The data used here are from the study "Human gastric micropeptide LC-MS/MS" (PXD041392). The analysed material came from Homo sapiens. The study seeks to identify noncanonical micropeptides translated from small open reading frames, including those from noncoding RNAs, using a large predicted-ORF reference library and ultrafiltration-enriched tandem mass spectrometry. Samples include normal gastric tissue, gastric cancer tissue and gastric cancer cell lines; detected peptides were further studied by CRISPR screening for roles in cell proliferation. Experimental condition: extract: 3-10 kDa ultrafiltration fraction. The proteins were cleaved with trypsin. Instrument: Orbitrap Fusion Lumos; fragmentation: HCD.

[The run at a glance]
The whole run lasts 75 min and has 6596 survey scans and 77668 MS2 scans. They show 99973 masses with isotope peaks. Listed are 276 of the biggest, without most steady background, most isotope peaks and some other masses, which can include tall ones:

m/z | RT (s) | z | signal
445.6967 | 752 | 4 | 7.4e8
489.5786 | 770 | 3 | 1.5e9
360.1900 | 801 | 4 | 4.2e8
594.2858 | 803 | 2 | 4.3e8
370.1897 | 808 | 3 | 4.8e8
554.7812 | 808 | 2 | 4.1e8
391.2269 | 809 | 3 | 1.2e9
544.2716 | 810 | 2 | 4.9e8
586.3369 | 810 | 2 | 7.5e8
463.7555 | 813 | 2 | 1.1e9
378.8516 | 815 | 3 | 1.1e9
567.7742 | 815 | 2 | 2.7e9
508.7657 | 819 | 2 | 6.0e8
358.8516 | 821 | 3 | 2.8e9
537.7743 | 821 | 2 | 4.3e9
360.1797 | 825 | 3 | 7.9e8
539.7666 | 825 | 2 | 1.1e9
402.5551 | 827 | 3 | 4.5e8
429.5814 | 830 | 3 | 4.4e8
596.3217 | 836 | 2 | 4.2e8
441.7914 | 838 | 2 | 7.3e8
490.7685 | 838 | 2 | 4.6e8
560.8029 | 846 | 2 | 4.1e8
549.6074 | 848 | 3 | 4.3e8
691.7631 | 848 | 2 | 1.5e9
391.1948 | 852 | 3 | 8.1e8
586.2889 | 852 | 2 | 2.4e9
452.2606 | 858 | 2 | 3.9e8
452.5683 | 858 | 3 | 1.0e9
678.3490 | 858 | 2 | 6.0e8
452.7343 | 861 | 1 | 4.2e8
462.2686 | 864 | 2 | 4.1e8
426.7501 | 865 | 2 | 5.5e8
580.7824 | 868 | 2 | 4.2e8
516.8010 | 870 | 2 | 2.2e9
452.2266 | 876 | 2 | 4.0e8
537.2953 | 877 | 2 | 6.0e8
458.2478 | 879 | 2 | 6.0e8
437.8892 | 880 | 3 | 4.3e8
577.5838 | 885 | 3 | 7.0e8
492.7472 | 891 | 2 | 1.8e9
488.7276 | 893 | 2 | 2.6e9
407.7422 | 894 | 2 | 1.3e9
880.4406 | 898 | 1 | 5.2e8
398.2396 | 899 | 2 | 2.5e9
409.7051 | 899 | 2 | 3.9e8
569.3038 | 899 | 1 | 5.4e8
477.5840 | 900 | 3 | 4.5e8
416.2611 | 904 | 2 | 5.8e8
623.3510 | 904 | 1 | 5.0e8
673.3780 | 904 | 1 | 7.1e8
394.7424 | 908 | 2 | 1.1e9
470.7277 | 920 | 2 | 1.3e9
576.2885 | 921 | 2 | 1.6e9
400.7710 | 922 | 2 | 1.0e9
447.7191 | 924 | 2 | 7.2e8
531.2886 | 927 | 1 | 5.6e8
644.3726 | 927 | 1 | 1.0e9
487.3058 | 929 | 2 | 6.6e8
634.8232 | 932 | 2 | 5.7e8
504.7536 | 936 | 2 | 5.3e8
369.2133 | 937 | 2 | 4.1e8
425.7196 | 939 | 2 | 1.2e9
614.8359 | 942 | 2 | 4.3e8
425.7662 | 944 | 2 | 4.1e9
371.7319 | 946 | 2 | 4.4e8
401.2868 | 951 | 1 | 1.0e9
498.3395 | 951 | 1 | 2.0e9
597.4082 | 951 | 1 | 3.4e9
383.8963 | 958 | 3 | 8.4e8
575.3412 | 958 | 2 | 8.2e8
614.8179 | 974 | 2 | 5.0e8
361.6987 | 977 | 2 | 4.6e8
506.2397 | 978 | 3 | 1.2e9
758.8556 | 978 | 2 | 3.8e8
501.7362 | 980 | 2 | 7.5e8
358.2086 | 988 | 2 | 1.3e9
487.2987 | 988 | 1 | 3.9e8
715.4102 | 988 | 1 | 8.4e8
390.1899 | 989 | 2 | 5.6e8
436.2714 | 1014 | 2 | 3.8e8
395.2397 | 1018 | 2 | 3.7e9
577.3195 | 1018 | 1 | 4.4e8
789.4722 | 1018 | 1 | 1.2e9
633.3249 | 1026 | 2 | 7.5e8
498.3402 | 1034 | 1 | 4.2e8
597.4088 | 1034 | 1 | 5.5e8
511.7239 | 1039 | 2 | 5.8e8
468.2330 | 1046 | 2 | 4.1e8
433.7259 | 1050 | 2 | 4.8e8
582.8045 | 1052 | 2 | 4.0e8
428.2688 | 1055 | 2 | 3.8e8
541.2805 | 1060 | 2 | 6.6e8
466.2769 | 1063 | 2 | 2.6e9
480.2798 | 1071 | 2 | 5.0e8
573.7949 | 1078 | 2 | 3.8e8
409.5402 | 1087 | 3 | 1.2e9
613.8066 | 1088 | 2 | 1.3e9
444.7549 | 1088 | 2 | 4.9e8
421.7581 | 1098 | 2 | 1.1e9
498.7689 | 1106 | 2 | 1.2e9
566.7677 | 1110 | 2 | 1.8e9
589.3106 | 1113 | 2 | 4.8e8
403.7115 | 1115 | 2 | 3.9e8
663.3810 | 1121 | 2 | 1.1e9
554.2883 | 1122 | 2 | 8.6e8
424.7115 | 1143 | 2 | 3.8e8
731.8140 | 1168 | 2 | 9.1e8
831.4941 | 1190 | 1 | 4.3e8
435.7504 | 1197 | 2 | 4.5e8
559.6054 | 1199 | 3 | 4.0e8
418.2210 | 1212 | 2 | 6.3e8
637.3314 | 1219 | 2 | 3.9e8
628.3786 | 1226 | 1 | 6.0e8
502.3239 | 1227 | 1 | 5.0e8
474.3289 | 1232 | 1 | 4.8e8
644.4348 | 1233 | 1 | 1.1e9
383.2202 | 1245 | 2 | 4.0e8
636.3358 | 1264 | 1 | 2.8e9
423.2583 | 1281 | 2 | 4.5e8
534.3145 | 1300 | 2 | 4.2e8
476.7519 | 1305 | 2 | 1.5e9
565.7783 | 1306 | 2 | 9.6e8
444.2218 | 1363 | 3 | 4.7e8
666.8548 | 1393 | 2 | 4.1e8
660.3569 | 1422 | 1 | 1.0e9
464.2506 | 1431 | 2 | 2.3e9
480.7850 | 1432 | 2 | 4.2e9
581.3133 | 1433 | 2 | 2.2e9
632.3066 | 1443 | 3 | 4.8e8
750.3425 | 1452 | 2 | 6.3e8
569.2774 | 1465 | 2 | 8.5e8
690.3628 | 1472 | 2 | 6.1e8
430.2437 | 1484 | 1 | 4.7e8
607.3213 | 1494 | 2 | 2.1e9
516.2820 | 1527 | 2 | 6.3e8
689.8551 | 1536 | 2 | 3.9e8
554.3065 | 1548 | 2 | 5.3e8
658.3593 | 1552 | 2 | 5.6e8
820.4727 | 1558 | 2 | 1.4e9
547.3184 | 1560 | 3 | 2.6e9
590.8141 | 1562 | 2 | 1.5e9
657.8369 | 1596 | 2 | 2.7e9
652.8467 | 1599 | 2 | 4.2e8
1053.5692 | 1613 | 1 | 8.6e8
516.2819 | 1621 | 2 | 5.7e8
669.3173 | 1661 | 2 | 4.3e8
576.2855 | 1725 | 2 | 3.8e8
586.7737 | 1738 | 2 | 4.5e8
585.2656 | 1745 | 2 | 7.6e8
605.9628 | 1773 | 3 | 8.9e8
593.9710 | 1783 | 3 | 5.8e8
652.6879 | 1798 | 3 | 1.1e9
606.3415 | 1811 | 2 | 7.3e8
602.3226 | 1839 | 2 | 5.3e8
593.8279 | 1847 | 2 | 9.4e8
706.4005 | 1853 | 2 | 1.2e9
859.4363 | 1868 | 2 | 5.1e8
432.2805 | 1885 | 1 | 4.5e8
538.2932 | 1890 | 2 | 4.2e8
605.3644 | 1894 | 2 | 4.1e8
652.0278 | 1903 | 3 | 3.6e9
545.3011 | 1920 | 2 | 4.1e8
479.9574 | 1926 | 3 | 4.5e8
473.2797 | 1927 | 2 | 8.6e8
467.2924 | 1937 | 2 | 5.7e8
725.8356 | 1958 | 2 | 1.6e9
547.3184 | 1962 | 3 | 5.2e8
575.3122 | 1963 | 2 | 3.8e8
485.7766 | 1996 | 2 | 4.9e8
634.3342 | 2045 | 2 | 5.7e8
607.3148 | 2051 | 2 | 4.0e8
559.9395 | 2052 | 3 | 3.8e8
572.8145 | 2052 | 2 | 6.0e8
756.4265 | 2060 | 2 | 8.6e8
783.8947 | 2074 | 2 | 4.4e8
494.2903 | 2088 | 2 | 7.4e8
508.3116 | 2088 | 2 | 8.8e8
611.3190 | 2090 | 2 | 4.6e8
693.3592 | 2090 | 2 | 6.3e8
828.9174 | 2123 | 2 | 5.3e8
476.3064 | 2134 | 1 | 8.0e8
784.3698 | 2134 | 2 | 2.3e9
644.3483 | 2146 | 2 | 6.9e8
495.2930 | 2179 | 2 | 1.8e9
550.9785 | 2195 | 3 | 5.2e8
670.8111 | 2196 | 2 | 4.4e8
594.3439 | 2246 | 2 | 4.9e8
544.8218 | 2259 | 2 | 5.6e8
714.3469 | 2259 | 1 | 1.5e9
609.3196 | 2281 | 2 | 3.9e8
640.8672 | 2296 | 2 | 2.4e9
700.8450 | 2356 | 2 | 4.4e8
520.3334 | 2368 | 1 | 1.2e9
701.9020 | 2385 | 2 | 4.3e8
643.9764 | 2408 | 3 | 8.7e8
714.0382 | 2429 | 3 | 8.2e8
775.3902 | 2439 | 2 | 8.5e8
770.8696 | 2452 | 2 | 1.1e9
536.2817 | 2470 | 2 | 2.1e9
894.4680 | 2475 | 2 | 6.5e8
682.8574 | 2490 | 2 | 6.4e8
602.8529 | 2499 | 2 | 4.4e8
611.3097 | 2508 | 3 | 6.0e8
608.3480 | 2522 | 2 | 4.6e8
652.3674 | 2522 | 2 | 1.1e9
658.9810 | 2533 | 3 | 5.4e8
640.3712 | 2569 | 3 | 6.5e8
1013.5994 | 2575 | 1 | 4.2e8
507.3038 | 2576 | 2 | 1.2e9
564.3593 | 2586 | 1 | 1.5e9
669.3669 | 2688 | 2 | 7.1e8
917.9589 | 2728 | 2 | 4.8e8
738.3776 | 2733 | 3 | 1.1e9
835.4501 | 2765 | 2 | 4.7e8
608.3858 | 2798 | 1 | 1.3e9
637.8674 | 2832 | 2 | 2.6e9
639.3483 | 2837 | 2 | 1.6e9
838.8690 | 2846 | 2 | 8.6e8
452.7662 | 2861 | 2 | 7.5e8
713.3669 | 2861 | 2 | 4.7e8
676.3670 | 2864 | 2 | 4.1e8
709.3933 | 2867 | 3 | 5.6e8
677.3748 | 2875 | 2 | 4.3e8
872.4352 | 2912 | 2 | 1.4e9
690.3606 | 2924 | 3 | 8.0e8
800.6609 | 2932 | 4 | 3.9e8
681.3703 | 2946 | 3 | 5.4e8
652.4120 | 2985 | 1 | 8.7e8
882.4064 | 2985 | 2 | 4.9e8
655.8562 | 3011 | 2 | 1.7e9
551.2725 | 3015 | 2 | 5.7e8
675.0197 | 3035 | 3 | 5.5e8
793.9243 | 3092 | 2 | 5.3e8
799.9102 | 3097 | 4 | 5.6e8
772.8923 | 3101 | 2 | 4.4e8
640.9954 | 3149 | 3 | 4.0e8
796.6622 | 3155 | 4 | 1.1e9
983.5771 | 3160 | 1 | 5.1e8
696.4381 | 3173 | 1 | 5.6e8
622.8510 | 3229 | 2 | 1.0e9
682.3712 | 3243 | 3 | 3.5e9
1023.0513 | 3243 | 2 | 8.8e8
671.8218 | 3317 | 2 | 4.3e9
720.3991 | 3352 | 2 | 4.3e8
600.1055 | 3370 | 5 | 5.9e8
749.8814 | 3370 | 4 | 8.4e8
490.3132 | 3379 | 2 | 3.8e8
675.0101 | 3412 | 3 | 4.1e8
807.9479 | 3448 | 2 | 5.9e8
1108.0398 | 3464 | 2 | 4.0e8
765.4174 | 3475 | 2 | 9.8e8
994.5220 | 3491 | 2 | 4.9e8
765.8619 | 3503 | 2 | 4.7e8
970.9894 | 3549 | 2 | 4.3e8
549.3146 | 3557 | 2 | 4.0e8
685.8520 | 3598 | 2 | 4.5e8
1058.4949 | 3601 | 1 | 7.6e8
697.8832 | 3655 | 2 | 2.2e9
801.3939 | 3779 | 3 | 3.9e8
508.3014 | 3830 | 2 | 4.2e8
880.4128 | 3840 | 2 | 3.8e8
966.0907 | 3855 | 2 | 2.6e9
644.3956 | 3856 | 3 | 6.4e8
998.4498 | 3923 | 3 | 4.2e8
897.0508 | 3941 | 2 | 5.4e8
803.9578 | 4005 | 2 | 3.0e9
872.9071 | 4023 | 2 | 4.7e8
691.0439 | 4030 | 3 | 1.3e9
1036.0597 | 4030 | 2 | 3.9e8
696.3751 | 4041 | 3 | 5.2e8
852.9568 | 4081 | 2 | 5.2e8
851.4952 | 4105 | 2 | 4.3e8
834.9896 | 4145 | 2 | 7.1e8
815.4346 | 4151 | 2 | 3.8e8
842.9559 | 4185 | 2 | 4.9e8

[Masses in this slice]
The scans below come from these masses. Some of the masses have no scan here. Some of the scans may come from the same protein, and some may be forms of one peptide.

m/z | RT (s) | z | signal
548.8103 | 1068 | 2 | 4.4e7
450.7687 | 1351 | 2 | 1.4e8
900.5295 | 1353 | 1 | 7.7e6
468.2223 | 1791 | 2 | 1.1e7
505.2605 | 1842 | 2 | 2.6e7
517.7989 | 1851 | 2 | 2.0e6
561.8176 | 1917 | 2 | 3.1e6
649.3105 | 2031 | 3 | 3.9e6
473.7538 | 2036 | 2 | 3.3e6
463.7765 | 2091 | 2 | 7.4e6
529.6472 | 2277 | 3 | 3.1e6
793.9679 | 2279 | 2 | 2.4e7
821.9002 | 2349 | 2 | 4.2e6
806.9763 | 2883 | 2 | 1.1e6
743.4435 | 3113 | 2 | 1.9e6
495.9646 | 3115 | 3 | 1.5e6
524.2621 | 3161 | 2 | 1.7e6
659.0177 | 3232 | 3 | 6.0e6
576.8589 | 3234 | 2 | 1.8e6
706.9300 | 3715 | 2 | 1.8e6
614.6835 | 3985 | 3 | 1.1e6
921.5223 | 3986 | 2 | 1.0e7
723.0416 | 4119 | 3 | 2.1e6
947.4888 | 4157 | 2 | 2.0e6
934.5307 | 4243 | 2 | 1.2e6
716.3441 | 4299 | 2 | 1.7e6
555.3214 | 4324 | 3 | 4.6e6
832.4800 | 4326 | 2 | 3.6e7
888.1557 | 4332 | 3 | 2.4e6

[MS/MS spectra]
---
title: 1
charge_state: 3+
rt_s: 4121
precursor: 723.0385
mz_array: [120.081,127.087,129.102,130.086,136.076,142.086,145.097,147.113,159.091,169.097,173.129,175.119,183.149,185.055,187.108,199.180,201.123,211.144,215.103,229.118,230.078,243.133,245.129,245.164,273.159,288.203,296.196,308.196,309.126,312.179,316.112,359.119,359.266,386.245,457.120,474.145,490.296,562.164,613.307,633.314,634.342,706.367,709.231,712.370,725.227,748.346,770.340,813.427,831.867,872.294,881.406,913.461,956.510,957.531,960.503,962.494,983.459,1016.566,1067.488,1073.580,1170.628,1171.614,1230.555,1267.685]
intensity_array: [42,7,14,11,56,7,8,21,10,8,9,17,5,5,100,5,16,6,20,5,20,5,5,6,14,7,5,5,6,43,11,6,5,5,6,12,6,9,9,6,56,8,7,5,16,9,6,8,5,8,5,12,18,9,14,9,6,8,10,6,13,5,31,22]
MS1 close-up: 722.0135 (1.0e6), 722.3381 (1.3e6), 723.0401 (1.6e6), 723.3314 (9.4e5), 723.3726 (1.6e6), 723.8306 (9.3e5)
Ranked matches:
- NN(+0.98)EDISIIPPLFTVSVDHR	80%
- N(+0.98)NEDISIIPPLFTVSVDHR	15%
Localization is not certain.
Protein: Translocon-associated protein subunit delta (SSR4, P51571)
Fragment assignments (top candidate): 120.081 immonium F, 175.119 y1, 230.078 b2, 308.196 internal IPP, 312.179 y2, 359.119 b3, 457.120 b4-NH3, 474.145 b4, 613.307 y5, 634.342 y11++, 712.370 y6, 813.427 y7, 960.503 y8, 1073.580 y9, 1170.628 y10, 1267.685 y11

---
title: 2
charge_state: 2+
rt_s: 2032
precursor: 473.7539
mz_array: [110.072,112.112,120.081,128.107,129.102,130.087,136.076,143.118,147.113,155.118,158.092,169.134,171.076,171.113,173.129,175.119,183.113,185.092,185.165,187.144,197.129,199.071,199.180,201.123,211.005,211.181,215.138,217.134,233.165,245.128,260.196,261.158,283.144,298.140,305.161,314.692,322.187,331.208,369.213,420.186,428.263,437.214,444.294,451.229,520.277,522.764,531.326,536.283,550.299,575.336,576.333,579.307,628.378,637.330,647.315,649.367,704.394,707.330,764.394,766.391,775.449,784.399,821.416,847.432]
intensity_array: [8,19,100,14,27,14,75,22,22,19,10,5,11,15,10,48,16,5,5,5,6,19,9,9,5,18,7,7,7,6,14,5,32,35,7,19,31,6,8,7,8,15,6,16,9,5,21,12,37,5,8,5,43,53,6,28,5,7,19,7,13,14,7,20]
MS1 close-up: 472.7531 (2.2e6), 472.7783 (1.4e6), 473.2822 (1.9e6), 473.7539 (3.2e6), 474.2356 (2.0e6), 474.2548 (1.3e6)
Ranked matches:
- (+26.02)-VGDVVEFR	85%
Protein: NADH-cytochrome b5 reductase 1 (CYB5R1, Q9UHQ9)
Fragment assignments: 120.081 immonium F, 155.118 a2, 158.092 y1-NH3, 175.119 y1, 183.113 b2, 298.140 b3, 305.161 y2-NH3, 322.187 y2, 451.229 y3, 550.299 y4, 649.367 y5, 764.394 y6, 821.416 y7

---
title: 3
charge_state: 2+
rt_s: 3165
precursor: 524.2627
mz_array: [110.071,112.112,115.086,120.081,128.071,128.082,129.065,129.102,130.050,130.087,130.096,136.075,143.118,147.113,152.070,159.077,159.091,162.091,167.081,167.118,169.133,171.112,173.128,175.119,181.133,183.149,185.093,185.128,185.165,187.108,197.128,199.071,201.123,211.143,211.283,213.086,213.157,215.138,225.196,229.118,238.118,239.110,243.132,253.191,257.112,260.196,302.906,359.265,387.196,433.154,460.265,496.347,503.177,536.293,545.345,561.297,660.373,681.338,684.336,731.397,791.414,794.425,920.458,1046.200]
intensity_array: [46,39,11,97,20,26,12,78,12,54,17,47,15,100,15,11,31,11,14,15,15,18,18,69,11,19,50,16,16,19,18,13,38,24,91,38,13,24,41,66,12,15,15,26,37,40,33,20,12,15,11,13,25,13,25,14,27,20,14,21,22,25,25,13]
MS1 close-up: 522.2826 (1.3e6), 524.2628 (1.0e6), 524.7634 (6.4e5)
Ranked matches:
- (+26.02)-TEMDWVLK	85%
Protein: Heterogeneous nuclear ribonucleoprotein F (HNRNPF, P52597)
Fragment assignments: 128.071 b1, 129.102 y1-H2O, 130.087 y1-NH3, 147.113 y1, 159.091 immonium W, 229.118 a2, 257.112 b2, 260.196 y2, 359.265 y3, 433.154 internal MDW, 503.177 b4, 545.345 y4, 660.373 y5, 791.414 y6, 920.458 y7

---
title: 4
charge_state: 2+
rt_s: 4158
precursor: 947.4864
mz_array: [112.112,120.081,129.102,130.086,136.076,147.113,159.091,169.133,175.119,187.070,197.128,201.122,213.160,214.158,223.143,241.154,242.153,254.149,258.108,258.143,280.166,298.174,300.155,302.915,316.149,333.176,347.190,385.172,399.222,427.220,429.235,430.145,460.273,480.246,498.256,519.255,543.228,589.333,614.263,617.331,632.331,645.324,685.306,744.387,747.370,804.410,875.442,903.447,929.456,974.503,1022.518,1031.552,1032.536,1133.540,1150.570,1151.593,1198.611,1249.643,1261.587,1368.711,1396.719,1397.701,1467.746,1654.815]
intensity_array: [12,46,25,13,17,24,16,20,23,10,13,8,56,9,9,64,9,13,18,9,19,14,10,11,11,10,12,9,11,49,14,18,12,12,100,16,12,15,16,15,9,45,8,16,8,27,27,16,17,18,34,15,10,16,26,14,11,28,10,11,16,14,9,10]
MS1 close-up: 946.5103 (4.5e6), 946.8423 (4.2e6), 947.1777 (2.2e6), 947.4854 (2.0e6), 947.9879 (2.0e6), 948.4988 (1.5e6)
Ranked matches:
- (+26.02)-ITGEAFVQFASQELAEK	90%
Protein: Heterogeneous nuclear ribonucleoprotein F (HNRNPF, P52597)
Fragment assignments: 112.112 a1, 120.081 immonium F, 129.102 y1-H2O, 130.086 y1-NH3, 147.113 y1, 187.070 internal GE, 213.160 a2, 223.143 b2-H2O, 241.154 b2, 258.108 internal QE, 258.143 y2-H2O, 280.166 b3-H2O, 298.174 b3, 347.190 y3, 399.222 a4, 427.220 b4, 460.273 y4, 480.246 b5-H2O, 498.256 b5, 617.331 a6, 645.324 b6, 744.387 b7, 804.410 y7, 875.442 y8, 1022.518 y9, 1133.540 y10-NH3, 1150.570 y10, 1249.643 y11, 1396.719 y12, 1467.746 y13

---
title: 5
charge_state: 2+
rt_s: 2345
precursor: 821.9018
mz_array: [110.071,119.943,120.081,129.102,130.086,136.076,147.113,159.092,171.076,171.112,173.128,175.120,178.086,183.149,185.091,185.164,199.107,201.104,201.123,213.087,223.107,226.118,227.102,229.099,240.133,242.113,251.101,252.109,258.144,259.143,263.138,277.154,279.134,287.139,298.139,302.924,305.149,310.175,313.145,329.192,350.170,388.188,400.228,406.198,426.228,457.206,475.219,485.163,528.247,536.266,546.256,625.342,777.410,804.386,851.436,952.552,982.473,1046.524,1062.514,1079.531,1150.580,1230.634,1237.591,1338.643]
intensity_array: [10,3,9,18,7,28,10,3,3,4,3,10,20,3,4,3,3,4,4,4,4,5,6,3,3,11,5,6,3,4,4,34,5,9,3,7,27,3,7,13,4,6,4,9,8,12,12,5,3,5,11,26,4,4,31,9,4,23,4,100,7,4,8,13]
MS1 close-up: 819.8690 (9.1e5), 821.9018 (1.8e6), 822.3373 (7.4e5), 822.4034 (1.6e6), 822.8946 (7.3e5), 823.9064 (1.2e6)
Ranked matches:
- (+42.01)-YVTSAPMPEPQAPGR	80%
Protein: Immunoglobulin heavy constant mu (IGHM, P01871) (or a close relative), if the peptide is right
Fragment assignments: 136.076 immonium Y, 173.128 internal VT-CO, 175.120 y1, 178.086 a1, 199.107 internal PE-CO, 201.104 internal PM-CO, 201.123 internal VT, 226.118 internal PQ, 227.102 internal PE, 229.099 internal PM, 277.154 a2, 287.139 b2-H2O, 305.149 b2, 329.192 y3, 388.188 b3-H2O, 400.228 y4, 406.198 b3, 426.228 y8++, 475.219 b4-H2O, 546.256 b5-H2O, 625.342 y6, 851.436 y8, 982.473 y9, 1062.514 y10-NH3, 1079.531 y10, 1150.580 y11, 1237.591 y12, 1338.643 y13

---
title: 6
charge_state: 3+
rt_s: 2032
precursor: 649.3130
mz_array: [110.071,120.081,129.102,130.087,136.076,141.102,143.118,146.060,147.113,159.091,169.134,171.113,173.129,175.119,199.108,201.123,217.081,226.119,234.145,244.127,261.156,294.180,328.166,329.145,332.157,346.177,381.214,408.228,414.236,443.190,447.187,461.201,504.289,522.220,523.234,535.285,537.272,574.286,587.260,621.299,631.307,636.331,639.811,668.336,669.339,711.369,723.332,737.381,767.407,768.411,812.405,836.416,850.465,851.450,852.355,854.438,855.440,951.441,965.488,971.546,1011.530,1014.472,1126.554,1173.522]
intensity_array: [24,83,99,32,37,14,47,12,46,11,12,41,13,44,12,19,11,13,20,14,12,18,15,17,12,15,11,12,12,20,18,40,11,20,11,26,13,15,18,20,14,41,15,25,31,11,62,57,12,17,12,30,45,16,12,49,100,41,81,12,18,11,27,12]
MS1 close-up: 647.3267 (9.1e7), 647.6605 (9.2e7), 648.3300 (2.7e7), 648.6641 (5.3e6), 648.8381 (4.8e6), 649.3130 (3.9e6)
Ranked matches:
- KVEDGEFWMSLSDFVR with an M+1 precursor	50%
Protein: Calpain-8 (CAPN8, A6NHC0), if the peptide is right
Fragment assignments: 120.081 immonium F, 159.091 immonium W, 175.119 y1

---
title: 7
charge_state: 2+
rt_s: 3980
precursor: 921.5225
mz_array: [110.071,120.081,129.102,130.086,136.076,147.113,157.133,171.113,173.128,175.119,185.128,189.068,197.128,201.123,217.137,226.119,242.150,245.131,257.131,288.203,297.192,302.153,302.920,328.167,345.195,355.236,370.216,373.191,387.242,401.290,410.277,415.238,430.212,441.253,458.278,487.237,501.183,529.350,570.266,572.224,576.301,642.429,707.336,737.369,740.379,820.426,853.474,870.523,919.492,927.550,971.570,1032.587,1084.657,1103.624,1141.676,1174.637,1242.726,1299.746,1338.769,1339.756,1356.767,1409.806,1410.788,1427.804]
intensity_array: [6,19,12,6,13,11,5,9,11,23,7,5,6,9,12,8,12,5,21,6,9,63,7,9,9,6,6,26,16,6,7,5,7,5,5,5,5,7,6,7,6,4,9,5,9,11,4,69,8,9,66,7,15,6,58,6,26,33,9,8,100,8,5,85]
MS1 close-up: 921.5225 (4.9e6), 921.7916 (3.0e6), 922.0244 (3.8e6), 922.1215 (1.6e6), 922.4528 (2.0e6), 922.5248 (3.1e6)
Ranked matches:
- LGMIAGGTGITPMLQLIR	99%
Protein: NADH-cytochrome b5 reductase 1 (CYB5R1, Q9UHQ9) (or a close relative)
Fragment assignments: 157.133 internal IA-CO, 171.113 b2, 175.119 y1, 185.128 internal IA, 189.068 internal GM, 217.137 internal MI-CO, 242.150 internal LQ, 245.131 internal MI, 288.203 y2, 302.153 b3, 355.236 internal LQL, 373.191 internal MLQ, 387.242 a4, 401.290 y3, 415.238 b4, 529.350 y4, 642.429 y5, 740.379 b9-H2O, 870.523 y7, 971.570 y8, 1084.657 y9, 1141.676 y10, 1242.726 y11, 1299.746 y12, 1356.767 y13, 1409.806 y14-H2O, 1410.788 y14-NH3, 1427.804 y14

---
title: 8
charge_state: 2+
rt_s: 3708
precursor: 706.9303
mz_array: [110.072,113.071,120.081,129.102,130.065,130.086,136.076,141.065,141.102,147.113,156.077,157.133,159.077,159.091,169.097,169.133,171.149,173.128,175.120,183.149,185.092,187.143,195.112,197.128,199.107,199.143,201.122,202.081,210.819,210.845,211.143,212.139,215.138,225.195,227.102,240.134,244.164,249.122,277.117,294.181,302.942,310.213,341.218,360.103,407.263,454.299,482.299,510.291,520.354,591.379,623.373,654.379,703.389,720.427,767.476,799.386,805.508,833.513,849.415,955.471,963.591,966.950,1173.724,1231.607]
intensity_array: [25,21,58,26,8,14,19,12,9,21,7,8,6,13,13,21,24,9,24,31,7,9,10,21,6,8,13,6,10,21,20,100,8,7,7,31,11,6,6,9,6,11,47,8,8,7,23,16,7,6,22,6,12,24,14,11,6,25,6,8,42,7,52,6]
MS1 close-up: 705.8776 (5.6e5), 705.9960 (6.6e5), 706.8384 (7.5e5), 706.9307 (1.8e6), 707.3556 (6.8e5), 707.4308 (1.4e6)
Ranked matches:
- (+26.02)-NVPLPVIAELPPK	85%
Protein: Immunoglobulin heavy constant mu (IGHM, P01871) (or a close relative)
Fragment assignments: 113.071 a1, 129.102 y1-H2O, 130.086 y1-NH3, 141.065 b1, 147.113 y1, 212.139 a2, 240.134 b2, 244.164 y2, 310.213 internal VPL, 341.218 y3, 407.263 internal VPLP, 454.299 y4, 482.299 y9++, 510.291 internal PVIAE, 623.373 internal PVIAEL, 654.379 y6, 767.476 y7, 963.591 y9, 1173.724 y11

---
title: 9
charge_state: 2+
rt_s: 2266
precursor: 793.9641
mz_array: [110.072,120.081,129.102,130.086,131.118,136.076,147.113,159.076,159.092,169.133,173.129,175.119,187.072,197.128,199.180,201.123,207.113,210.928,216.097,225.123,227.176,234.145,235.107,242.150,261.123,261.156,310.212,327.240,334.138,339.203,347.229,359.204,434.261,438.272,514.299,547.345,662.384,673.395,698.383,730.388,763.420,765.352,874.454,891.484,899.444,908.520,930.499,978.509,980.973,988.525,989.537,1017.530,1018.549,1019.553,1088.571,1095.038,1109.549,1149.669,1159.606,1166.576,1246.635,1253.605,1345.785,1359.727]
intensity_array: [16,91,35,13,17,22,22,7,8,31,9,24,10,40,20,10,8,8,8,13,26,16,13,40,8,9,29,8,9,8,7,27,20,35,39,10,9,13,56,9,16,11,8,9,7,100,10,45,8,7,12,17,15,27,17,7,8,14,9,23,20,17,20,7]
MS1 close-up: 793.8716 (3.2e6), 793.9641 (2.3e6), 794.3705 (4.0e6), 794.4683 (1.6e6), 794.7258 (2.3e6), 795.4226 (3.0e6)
Ranked matches:
- LQPVLQPLPSPGVGGK	99%
Protein: Collagen alpha-3(VI) chain (COL6A3, P12111)
Fragment assignments: 129.102 y1-H2O, 130.086 y1-NH3, 147.113 y1, 225.123 b2-NH3, 242.150 b2, 261.156 y3, 310.212 internal PVL, 339.203 b3, 438.272 b4, 514.299 y6, 662.384 b6-NH3, 673.395 y14++, 698.383 y8, 908.520 y10, 1019.553 y11-NH3, 1149.669 y12, 1345.785 y14

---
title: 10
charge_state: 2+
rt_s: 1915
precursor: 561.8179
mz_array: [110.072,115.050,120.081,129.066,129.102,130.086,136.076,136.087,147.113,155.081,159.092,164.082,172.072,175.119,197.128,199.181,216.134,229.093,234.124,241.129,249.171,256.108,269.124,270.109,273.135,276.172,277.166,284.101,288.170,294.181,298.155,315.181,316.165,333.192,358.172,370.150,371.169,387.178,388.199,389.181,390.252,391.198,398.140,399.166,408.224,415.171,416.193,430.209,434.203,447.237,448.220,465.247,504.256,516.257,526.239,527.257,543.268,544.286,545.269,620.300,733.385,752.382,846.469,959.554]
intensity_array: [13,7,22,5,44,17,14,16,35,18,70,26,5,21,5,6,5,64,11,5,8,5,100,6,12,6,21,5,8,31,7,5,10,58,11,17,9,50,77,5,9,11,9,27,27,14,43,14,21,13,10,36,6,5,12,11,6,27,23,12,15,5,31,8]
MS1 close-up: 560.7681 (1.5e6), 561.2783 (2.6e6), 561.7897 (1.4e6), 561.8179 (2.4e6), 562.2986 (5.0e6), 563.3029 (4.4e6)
Ranked matches:
- (+26.02)-HLLIGVSSDR	80%
Protein: ATP synthase F(1) complex subunit gamma, mitochondrial (ATP5F1C, P36542), if the peptide is right
Fragment assignments: 110.072 immonium H, 136.087 a1, 164.082 b1, 175.119 y1, 249.171 a2, 273.135 y5-H2O++, 277.166 b2, 390.252 b3, 545.269 y5-H2O, 620.300 y6, 733.385 y7, 846.469 y8, 959.554 y9

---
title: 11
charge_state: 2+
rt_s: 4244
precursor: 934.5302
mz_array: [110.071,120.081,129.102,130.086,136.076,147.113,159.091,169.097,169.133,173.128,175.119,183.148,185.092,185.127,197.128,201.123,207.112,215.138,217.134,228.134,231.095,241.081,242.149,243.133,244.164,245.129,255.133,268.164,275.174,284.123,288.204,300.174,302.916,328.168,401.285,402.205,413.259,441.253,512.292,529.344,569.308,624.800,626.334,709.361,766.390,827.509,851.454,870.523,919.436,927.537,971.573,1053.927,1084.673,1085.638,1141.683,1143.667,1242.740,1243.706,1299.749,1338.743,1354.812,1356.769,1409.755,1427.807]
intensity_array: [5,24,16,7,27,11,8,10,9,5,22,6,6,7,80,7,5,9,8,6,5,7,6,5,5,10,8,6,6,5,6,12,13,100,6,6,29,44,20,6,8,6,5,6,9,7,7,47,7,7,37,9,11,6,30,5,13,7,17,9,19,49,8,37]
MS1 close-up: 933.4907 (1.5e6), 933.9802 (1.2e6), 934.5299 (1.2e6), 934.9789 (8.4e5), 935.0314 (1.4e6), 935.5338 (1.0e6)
Compared with scan 7, this peptide measures about 26.02 Da heavier. Recurring here: scan 7's y4, y7, y8, y10, y11, y12, y13 and y14. Shifted by that mass: scan 7's b2 to 197.128, b3 to 328.168, b4 to 441.253.
Ranked matches:
- (+26.02)-LGMIAGGTGITPMLQLIR	90%
Protein: NADH-cytochrome b5 reductase 1 (CYB5R1, Q9UHQ9) (or a close relative)
Fragment assignments: 169.133 a2, 175.119 y1, 185.127 internal IA, 197.128 b2, 215.138 internal IT, 242.149 internal LQ, 288.204 y2, 300.174 a3, 328.168 b3, 401.285 y3, 413.259 a4, 441.253 b4, 512.292 b5, 529.344 y4, 569.308 b6, 626.334 b7, 766.390 b9-H2O, 870.523 y7, 971.573 y8, 1141.683 y10, 1242.740 y11, 1299.749 y12, 1338.743 y13-H2O, 1356.769 y13, 1427.807 y14

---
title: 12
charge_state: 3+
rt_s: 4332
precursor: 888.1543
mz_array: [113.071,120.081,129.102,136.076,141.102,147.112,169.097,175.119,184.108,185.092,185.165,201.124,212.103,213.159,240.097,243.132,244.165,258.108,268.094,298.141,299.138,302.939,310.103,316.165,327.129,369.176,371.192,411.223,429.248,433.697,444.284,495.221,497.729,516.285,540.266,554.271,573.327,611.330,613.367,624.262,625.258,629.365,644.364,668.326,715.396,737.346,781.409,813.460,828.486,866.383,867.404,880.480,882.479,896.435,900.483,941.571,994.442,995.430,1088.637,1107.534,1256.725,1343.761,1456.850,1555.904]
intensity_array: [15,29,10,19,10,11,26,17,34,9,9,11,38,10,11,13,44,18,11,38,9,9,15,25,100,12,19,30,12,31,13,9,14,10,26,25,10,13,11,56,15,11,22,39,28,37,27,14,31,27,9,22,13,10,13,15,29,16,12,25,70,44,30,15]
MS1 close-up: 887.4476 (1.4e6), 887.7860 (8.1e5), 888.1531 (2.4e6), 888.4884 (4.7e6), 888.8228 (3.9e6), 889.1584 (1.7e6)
Ranked matches:
- (+26.02)-NADPAELEQIVLSPAFILAAESLPK	80%
Protein: Collagen alpha-3(VI) chain (COL6A3, P12111), if the peptide is right
Fragment assignments: 113.071 a1, 120.081 immonium F, 129.102 y1-H2O, 141.102 internal PA-CO, 147.112 y1, 169.097 internal PA, 184.108 a2, 185.092 internal SP, 185.165 internal IV-CO, 201.124 internal LS, 212.103 b2, 213.159 internal IV, 240.097 internal EQ-H2O, 243.132 internal EL, 244.165 y2, 258.108 internal EQ, 298.141 internal PAE, 299.138 a3, 310.103 b3-NH3, 316.165 internal PAF, 327.129 b3, 371.192 internal LEQ, 411.223 internal PAEL, 429.248 internal PAFI, 444.284 y4, 495.221 b5, 540.266 internal PAELE, 573.327 y5, 613.367 internal PAFILA, 624.262 b6, 644.364 y6, 668.326 internal PAELEQ, 715.396 y7, 737.346 b7, 828.486 y8, 866.383 b8, 882.479 parent-NH3+++, 941.571 y9, 994.442 b9, 1088.637 y10, 1107.534 b10, 1256.725 y12, 1343.761 y13, 1456.850 y14, 1555.904 y15

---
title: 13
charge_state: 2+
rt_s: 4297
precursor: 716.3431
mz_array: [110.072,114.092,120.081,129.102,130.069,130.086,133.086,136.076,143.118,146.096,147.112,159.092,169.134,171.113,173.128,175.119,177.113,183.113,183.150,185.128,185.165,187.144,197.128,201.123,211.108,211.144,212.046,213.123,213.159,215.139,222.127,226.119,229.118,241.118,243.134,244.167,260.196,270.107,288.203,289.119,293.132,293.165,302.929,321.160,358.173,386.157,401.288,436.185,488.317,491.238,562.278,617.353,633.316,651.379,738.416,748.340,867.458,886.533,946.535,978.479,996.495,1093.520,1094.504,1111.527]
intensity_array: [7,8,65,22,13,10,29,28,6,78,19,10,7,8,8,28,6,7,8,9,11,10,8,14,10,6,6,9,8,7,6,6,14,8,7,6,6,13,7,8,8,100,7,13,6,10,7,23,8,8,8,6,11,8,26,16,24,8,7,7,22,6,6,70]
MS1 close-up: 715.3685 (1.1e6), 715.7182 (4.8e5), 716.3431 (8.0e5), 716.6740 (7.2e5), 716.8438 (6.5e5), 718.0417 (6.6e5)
Ranked matches:
- (+26.02)-FFDEESYSLLR	70%
Protein: Translocon-associated protein subunit delta (SSR4, P51571), if the peptide is right
Fragment assignments: 120.081 immonium F, 136.076 immonium Y, 146.096 a1, 173.128 internal SL-CO, 175.119 y1, 183.113 internal SL-H2O, 201.123 internal SL, 288.203 y2, 293.165 a2, 321.160 b2, 401.288 y3, 436.185 b3, 488.317 y4, 651.379 y5, 738.416 y6, 867.458 y7, 978.479 y8-H2O, 996.495 y8, 1093.520 y9-H2O, 1094.504 y9-NH3, 1111.527 y9

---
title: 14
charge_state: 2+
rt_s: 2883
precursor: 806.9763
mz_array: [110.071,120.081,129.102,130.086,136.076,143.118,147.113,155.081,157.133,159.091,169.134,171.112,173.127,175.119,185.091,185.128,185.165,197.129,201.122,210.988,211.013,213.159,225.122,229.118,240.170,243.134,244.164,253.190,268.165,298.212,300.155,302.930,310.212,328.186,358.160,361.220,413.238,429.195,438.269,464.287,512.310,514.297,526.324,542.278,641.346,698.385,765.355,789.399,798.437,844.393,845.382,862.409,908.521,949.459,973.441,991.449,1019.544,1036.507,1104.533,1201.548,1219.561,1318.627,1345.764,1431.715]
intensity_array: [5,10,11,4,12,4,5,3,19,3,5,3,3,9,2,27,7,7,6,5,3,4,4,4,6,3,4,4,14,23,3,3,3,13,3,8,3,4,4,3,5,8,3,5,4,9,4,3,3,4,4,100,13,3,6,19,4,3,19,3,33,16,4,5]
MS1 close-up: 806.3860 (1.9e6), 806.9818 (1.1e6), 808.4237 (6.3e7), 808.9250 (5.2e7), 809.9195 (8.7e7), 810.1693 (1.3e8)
Ranked matches:
- (+26.02)-LQPVLQPLPSPGVGGK	40%
Protein: Collagen alpha-3(VI) chain (COL6A3, P12111), if the peptide is right
Fragment assignments: 129.102 y1-H2O, 130.086 y1-NH3, 147.113 y1, 240.170 a2, 268.165 b2, 464.287 b4, 514.297 y6, 698.385 y8, 908.521 y10, 1019.544 y11-NH3

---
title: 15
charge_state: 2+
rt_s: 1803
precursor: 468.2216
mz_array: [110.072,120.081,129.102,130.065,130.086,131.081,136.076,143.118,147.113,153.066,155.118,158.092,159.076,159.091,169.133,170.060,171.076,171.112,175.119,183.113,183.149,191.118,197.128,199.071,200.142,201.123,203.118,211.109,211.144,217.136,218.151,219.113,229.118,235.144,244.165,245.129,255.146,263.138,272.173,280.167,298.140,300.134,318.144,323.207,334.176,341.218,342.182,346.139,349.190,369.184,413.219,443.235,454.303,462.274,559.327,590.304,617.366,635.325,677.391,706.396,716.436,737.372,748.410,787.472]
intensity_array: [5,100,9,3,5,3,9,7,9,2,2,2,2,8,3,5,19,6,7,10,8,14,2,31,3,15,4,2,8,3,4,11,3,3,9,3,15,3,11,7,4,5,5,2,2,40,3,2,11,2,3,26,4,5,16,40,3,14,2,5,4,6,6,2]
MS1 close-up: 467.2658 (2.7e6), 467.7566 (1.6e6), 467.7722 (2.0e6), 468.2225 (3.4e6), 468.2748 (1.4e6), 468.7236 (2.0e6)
Ranked matches:
- (+26.02)-DGFFGNPR	85%
Protein: Immunoglobulin heavy constant mu (IGHM, P01871) (or a close relative)
Fragment assignments: 120.081 immonium F, 158.092 y1-NH3, 171.076 a2, 175.119 y1, 199.071 b2, 255.146 y2-NH3, 272.173 y2, 318.144 a3, 346.139 b3, 443.235 y4, 590.304 y5, 737.372 y6

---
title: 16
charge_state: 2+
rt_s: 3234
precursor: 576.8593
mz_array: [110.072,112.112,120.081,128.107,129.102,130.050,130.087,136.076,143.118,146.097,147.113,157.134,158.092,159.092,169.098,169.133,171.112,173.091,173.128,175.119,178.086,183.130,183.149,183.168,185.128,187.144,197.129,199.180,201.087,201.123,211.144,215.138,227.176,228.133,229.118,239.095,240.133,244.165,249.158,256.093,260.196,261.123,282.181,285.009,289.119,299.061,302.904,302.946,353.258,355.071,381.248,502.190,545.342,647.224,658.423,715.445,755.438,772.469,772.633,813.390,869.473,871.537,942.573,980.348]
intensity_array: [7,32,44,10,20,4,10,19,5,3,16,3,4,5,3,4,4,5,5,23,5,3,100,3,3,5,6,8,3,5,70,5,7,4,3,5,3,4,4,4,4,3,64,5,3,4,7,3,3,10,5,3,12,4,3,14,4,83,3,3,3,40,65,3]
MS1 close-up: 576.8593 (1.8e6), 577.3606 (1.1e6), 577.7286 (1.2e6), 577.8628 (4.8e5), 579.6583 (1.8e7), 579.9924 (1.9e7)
Ranked matches:
- (+26.02)-ALAVGGLGSIIR	80%
Protein: Actin-related protein 2/3 complex subunit 5-like protein (ARPC5L, Q9BPX5), if the peptide is right
Fragment assignments: 143.118 internal AV-CO, 157.134 internal LA-CO, 158.092 y1-NH3, 171.112 internal AV, 173.128 internal SI-CO, 175.119 y1, 183.149 a2, 185.128 internal LA, 199.180 internal II-CO, 201.123 internal SI, 211.144 b2, 227.176 internal II, 228.133 internal AVG, 282.181 b3, 353.258 a4, 381.248 b4, 545.342 y5, 658.423 y6, 715.445 y7, 755.438 y8-NH3, 772.469 y8, 871.537 y9, 942.573 y10

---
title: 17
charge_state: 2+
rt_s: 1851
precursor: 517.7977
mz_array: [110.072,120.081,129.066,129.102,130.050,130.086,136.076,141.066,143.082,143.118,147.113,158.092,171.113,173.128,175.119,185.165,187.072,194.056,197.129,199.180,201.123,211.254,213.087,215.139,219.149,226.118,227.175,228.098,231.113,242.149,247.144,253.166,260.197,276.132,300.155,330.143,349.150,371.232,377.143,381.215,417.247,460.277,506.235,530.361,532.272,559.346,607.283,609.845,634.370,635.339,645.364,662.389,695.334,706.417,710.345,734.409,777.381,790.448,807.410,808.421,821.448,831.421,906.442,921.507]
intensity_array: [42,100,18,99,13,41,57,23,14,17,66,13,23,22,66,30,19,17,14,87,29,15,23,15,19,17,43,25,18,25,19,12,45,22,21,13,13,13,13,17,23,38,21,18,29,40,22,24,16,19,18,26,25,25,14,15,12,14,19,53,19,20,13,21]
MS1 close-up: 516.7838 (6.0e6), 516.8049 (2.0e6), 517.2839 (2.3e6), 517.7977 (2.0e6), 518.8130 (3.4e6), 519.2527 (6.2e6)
Ranked matches:
- ILLNEAFSK	99%
Protein: Calpain-8 (CAPN8, A6NHC0)
Fragment assignments: 120.081 immonium F, 129.102 y1-H2O, 130.086 y1-NH3, 147.113 y1, 199.180 a2, 227.175 b2, 381.215 y3, 695.334 y6, 808.421 y7, 921.507 y8
Apparently also in the isolation window: YRADTLGELDLER (3+, m/z 517.60): 175.119 y1, 417.247 y3, 506.235 b4, 532.272 y4, 607.283 b5, 831.421 y7

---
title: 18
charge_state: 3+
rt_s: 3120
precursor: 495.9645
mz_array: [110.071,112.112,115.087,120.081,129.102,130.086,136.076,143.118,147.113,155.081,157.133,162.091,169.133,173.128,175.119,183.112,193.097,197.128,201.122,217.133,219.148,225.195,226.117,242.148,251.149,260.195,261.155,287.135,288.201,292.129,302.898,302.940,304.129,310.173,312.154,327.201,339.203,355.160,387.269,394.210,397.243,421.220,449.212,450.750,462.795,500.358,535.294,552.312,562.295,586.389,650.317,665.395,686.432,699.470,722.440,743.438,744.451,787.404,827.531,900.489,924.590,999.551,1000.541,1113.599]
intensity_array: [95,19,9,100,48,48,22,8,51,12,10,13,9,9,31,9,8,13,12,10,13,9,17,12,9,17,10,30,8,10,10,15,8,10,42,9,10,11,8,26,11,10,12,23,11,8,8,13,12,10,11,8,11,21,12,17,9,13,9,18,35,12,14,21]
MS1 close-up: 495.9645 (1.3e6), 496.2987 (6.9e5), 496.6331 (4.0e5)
Ranked matches:
- (+26.02)-IGDLHPQIVNLLK	85%
Protein: Collagen alpha-3(VI) chain (COL6A3, P12111)
Fragment assignments: 110.071 immonium H, 112.112 a1, 129.102 y1-H2O, 130.086 y1-NH3, 147.113 y1, 169.133 a2, 197.128 b2, 226.117 internal PQ, 242.148 internal QI, 251.149 internal LH, 260.195 y2, 312.154 b3, 327.201 internal IVN, 339.203 internal PQI, 394.210 b7++, 450.750 b8++, 462.795 y8++, 552.312 internal PQIVN, 562.295 b5, 586.389 y5, 665.395 internal PQIVNL, 699.470 y6, 743.438 parent++, 787.404 b7, 827.531 y7, 900.489 b8, 924.590 y8, 999.551 b9, 1113.599 b10

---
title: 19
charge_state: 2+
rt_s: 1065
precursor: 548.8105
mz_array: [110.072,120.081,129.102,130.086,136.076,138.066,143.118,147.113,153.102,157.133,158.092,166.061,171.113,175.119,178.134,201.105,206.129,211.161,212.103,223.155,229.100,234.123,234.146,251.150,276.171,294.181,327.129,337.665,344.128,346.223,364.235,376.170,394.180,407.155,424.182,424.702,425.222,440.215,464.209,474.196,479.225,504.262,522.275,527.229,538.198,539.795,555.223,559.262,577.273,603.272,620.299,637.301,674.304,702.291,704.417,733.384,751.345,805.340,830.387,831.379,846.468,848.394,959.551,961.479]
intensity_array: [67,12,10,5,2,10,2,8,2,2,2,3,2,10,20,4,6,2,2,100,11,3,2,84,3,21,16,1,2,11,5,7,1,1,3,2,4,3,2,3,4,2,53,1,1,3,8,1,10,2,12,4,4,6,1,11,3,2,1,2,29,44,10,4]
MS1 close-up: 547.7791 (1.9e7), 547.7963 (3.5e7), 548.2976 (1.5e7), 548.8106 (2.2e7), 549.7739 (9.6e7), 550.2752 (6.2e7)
Ranked matches:
- HLLIGVSSDR	99%
Protein: ATP synthase F(1) complex subunit gamma, mitochondrial (ATP5F1C, P36542)
Fragment assignments: 110.072 immonium H, 143.118 internal IG-CO, 158.092 y1-NH3, 171.113 internal IG, 175.119 y1, 223.155 a2, 251.150 b2, 346.223 b3-H2O, 364.235 b3, 464.209 y4, 603.272 y6-NH3, 620.299 y6, 733.384 y7, 846.468 y8, 959.551 y9
Apparently also in the isolation window: HLPNDPMFK (2+, m/z 549.77): 147.113 y1, 294.181 y2, 425.222 y3, 522.275 y4, 577.273 b5, 637.301 y5, 751.345 y6, 848.394 y7, 961.479 y8

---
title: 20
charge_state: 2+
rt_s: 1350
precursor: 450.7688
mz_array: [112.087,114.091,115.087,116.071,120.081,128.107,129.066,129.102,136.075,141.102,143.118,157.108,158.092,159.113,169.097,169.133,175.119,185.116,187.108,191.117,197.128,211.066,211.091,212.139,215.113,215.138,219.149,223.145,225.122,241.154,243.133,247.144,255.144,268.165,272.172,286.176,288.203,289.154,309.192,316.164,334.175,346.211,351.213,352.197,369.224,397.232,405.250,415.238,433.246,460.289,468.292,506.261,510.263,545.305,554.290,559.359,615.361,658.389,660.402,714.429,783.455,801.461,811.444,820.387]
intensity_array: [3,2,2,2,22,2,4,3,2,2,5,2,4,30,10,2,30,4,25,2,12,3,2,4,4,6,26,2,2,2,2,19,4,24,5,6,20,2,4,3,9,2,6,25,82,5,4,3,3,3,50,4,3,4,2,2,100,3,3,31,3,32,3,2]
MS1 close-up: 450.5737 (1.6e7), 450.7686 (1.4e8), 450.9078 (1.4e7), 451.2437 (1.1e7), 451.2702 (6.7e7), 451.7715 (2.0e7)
Ranked matches:
- VSVFVPPR	99%
Protein: Immunoglobulin heavy constant mu (IGHM, P01871) (or a close relative)
Fragment assignments: 112.087 immonium R-NH3, 120.081 immonium F, 157.108 y1-H2O, 158.092 y1-NH3, 159.113 a2, 169.097 b2-H2O, 169.133 internal VP-CO, 175.119 y1, 187.108 b2, 197.128 internal VP, 219.149 internal VF-CO, 247.144 internal VF, 255.144 y2-NH3, 268.165 b3-H2O, 272.172 y2, 286.176 b3, 316.164 internal SVF-H2O, 334.175 internal SVF, 346.211 internal VFV, 351.213 y3-H2O, 352.197 y3-NH3, 369.224 y3, 405.250 a4, 415.238 b4-H2O, 433.246 b4, 468.292 y4, 615.361 y5, 714.429 y6, 783.455 y7-H2O, 801.461 y7

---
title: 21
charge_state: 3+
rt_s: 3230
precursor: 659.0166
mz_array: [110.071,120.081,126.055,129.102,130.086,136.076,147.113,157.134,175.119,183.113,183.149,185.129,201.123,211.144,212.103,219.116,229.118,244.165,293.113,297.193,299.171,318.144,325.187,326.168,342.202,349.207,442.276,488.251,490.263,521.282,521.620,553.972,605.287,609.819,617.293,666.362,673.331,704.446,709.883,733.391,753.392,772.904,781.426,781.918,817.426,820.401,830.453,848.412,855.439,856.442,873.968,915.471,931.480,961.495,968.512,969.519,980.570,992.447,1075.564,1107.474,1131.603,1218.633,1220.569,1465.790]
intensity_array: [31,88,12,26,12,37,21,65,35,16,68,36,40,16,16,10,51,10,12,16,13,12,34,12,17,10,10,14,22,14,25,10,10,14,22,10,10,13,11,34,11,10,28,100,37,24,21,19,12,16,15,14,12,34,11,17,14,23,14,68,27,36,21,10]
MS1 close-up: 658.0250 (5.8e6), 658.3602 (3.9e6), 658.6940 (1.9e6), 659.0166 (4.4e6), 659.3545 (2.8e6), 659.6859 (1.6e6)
Ranked matches:
- IDLAGSSLSGILDKDLSDR	99%
Protein: SH3 domain-containing kinase-binding protein 1 (SH3KBP1, Q96B97)
Fragment assignments: 175.119 y1, 201.123 a2, 229.118 b2, 342.202 b3, 490.263 y4, 605.287 y5, 609.819 y11++, 666.362 y12++, 709.883 y13++, 733.391 y6, 753.392 y14++, 772.904 y15-H2O++, 817.426 y16++, 848.412 y7, 873.968 y17++, 931.480 y18++, 961.495 y8, 1131.603 y10, 1218.633 y11

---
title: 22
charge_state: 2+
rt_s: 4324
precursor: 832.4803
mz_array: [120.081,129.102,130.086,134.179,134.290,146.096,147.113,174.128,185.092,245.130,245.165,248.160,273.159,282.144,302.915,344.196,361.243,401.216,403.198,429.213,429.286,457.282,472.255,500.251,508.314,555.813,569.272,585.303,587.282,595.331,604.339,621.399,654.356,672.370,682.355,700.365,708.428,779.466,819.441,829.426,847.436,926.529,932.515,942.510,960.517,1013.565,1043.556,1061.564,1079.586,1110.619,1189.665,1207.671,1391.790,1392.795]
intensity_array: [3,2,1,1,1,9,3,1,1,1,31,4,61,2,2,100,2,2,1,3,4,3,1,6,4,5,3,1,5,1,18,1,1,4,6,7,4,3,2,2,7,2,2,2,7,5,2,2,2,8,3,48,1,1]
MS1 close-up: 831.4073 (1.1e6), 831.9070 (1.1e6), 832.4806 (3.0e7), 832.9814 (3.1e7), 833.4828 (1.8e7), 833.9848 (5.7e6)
Ranked matches:
- (+26.02)-VFAIPPSFASIFLTK	85%
Protein: Immunoglobulin heavy constant mu (IGHM, P01871) (or a close relative)
Fragment assignments: 120.081 immonium F, 129.102 y1-H2O, 130.086 y1-NH3, 147.113 y1, 185.092 internal PS, 245.165 a2, 248.160 y2, 273.159 b2, 282.144 internal PPS, 344.196 b3, 361.243 y3, 403.198 internal PSFA, 429.213 internal PPSF, 429.286 a4, 457.282 b4, 500.251 internal PPSFA, 508.314 y4, 555.813 y10++, 587.282 internal PPSFAS, 595.331 y11-H2O++, 604.339 y11++, 621.399 y5, 708.428 y6, 779.466 y7, 926.529 y8, 1013.565 y9, 1043.556 b10, 1110.619 y10, 1189.665 y11-H2O, 1207.671 y11, 1391.790 y13, 1392.795 y13 13C

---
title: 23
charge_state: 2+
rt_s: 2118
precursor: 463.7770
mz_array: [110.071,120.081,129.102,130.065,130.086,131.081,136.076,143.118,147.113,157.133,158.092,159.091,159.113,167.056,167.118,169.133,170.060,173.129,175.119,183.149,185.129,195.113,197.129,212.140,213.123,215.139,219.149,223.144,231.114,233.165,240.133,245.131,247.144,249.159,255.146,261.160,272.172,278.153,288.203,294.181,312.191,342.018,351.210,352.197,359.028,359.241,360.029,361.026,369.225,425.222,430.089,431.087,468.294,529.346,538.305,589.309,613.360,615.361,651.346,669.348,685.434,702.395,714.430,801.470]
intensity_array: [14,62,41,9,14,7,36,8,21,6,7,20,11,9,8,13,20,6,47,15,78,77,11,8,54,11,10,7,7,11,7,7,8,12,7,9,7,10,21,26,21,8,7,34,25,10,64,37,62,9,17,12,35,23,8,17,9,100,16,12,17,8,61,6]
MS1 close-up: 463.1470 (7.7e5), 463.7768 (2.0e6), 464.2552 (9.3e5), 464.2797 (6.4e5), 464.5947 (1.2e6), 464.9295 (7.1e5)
Against scan 20, the neutral mass is about 26.02 Da heavier. The peaks in common include that scan's y1, y2, y3, y4, y5, y6 and y7. Shifted by that mass: that scan's b2 to 213.123, b3 to 312.191.
Ranked matches:
- (+26.02)-VSVFVPPR	90%
Protein: Immunoglobulin heavy constant mu (IGHM, P01871) (or a close relative)
Fragment assignments: 120.081 immonium F, 158.092 y1-NH3, 169.133 internal VP-CO, 175.119 y1, 185.129 a2, 195.113 b2-H2O, 197.129 internal VP, 213.123 b2, 219.149 internal VF-CO, 247.144 internal VF, 255.146 y2-NH3, 272.172 y2, 294.181 b3-H2O, 312.191 b3, 352.197 y3-NH3, 369.225 y3, 468.294 y4, 615.361 y5, 714.430 y6, 801.470 y7

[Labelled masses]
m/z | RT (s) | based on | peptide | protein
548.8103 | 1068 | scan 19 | HLLIGVSSDR | ATP5F1C
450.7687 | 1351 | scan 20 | VSVFVPPR | IGHM (or a close relative)
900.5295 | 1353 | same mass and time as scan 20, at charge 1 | VSVFVPPR | IGHM (or a close relative)
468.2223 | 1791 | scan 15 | (+26.02)-DGFFGNPR | IGHM (or a close relative)
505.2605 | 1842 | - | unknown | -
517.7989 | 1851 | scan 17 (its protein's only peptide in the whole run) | ILLNEAFSK | CAPN8 (rests on one peptide)
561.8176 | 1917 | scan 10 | (+26.02)-HLLIGVSSDR (uncertain) | ATP5F1C, if the peptide is right
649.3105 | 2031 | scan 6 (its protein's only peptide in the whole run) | KVEDGEFWMSLSDFVR with an M+1 precursor (uncertain) | CAPN8, if the peptide is right (rests on one peptide)
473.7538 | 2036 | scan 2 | (+26.02)-VGDVVEFR | CYB5R1
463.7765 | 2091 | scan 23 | (+26.02)-VSVFVPPR | IGHM (or a close relative)
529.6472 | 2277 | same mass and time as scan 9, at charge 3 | LQPVLQPLPSPGVGGK | COL6A3
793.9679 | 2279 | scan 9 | LQPVLQPLPSPGVGGK | COL6A3
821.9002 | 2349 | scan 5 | (+42.01)-YVTSAPMPEPQAPGR (uncertain) | IGHM (or a close relative), if the peptide is right
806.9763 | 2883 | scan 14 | (+26.02)-LQPVLQPLPSPGVGGK (only a guess) | COL6A3, if the peptide is right
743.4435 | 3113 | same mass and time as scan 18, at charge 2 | (+26.02)-IGDLHPQIVNLLK | COL6A3
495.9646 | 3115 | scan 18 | (+26.02)-IGDLHPQIVNLLK | COL6A3
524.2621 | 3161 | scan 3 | (+26.02)-TEMDWVLK | HNRNPF
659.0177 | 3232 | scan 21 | IDLAGSSLSGILDKDLSDR | SH3KBP1
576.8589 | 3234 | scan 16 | (+26.02)-ALAVGGLGSIIR (uncertain) | ARPC5L, if the peptide is right
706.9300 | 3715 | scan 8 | (+26.02)-NVPLPVIAELPPK | IGHM (or a close relative)
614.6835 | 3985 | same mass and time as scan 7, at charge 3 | LGMIAGGTGITPMLQLIR | CYB5R1 (or a close relative)
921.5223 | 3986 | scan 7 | LGMIAGGTGITPMLQLIR | CYB5R1 (or a close relative)
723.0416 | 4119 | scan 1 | NN(+0.98)EDISIIPPLFTVSVDHR (site uncertain) | SSR4
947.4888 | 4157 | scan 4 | (+26.02)-ITGEAFVQFASQELAEK | HNRNPF
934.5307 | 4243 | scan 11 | (+26.02)-LGMIAGGTGITPMLQLIR | CYB5R1 (or a close relative)
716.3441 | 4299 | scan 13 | (+26.02)-FFDEESYSLLR (uncertain) | SSR4, if the peptide is right
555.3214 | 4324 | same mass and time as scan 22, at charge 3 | (+26.02)-VFAIPPSFASIFLTK | IGHM (or a close relative)
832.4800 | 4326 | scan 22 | (+26.02)-VFAIPPSFASIFLTK | IGHM (or a close relative)
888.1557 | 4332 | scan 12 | (+26.02)-NADPAELEQIVLSPAFILAAESLPK (uncertain) | COL6A3, if the peptide is right

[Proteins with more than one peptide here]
- Scans 2, 7 and 11: 2 peptides of NADH-cytochrome b5 reductase 1 (CYB5R1, Q9UHQ9). These scans cover residues 140-147 and 179-196 of its 305 residues. 1 of the peptides could also come from a close relative.
- Scans 3 and 4: 2 peptides of Heterogeneous nuclear ribonucleoprotein F (HNRNPF, P52597). These scans cover residues 91-98 and 151-167 of its 415 residues.
- Scans 8, 15, 20, 22 and 23: 4 peptides of Immunoglobulin heavy constant mu (IGHM, P01871). These scans cover residues 100-128 and 224-238 of its 474 residues. Each could also come from a close relative. Scan 5 may belong here too.
- Scans 9 and 18: 2 peptides of Collagen alpha-3(VI) chain (COL6A3, P12111). These scans cover residues 1002-1014 and 1216-1231 of its 3177 residues. Scans 12 and 14 may belong here too.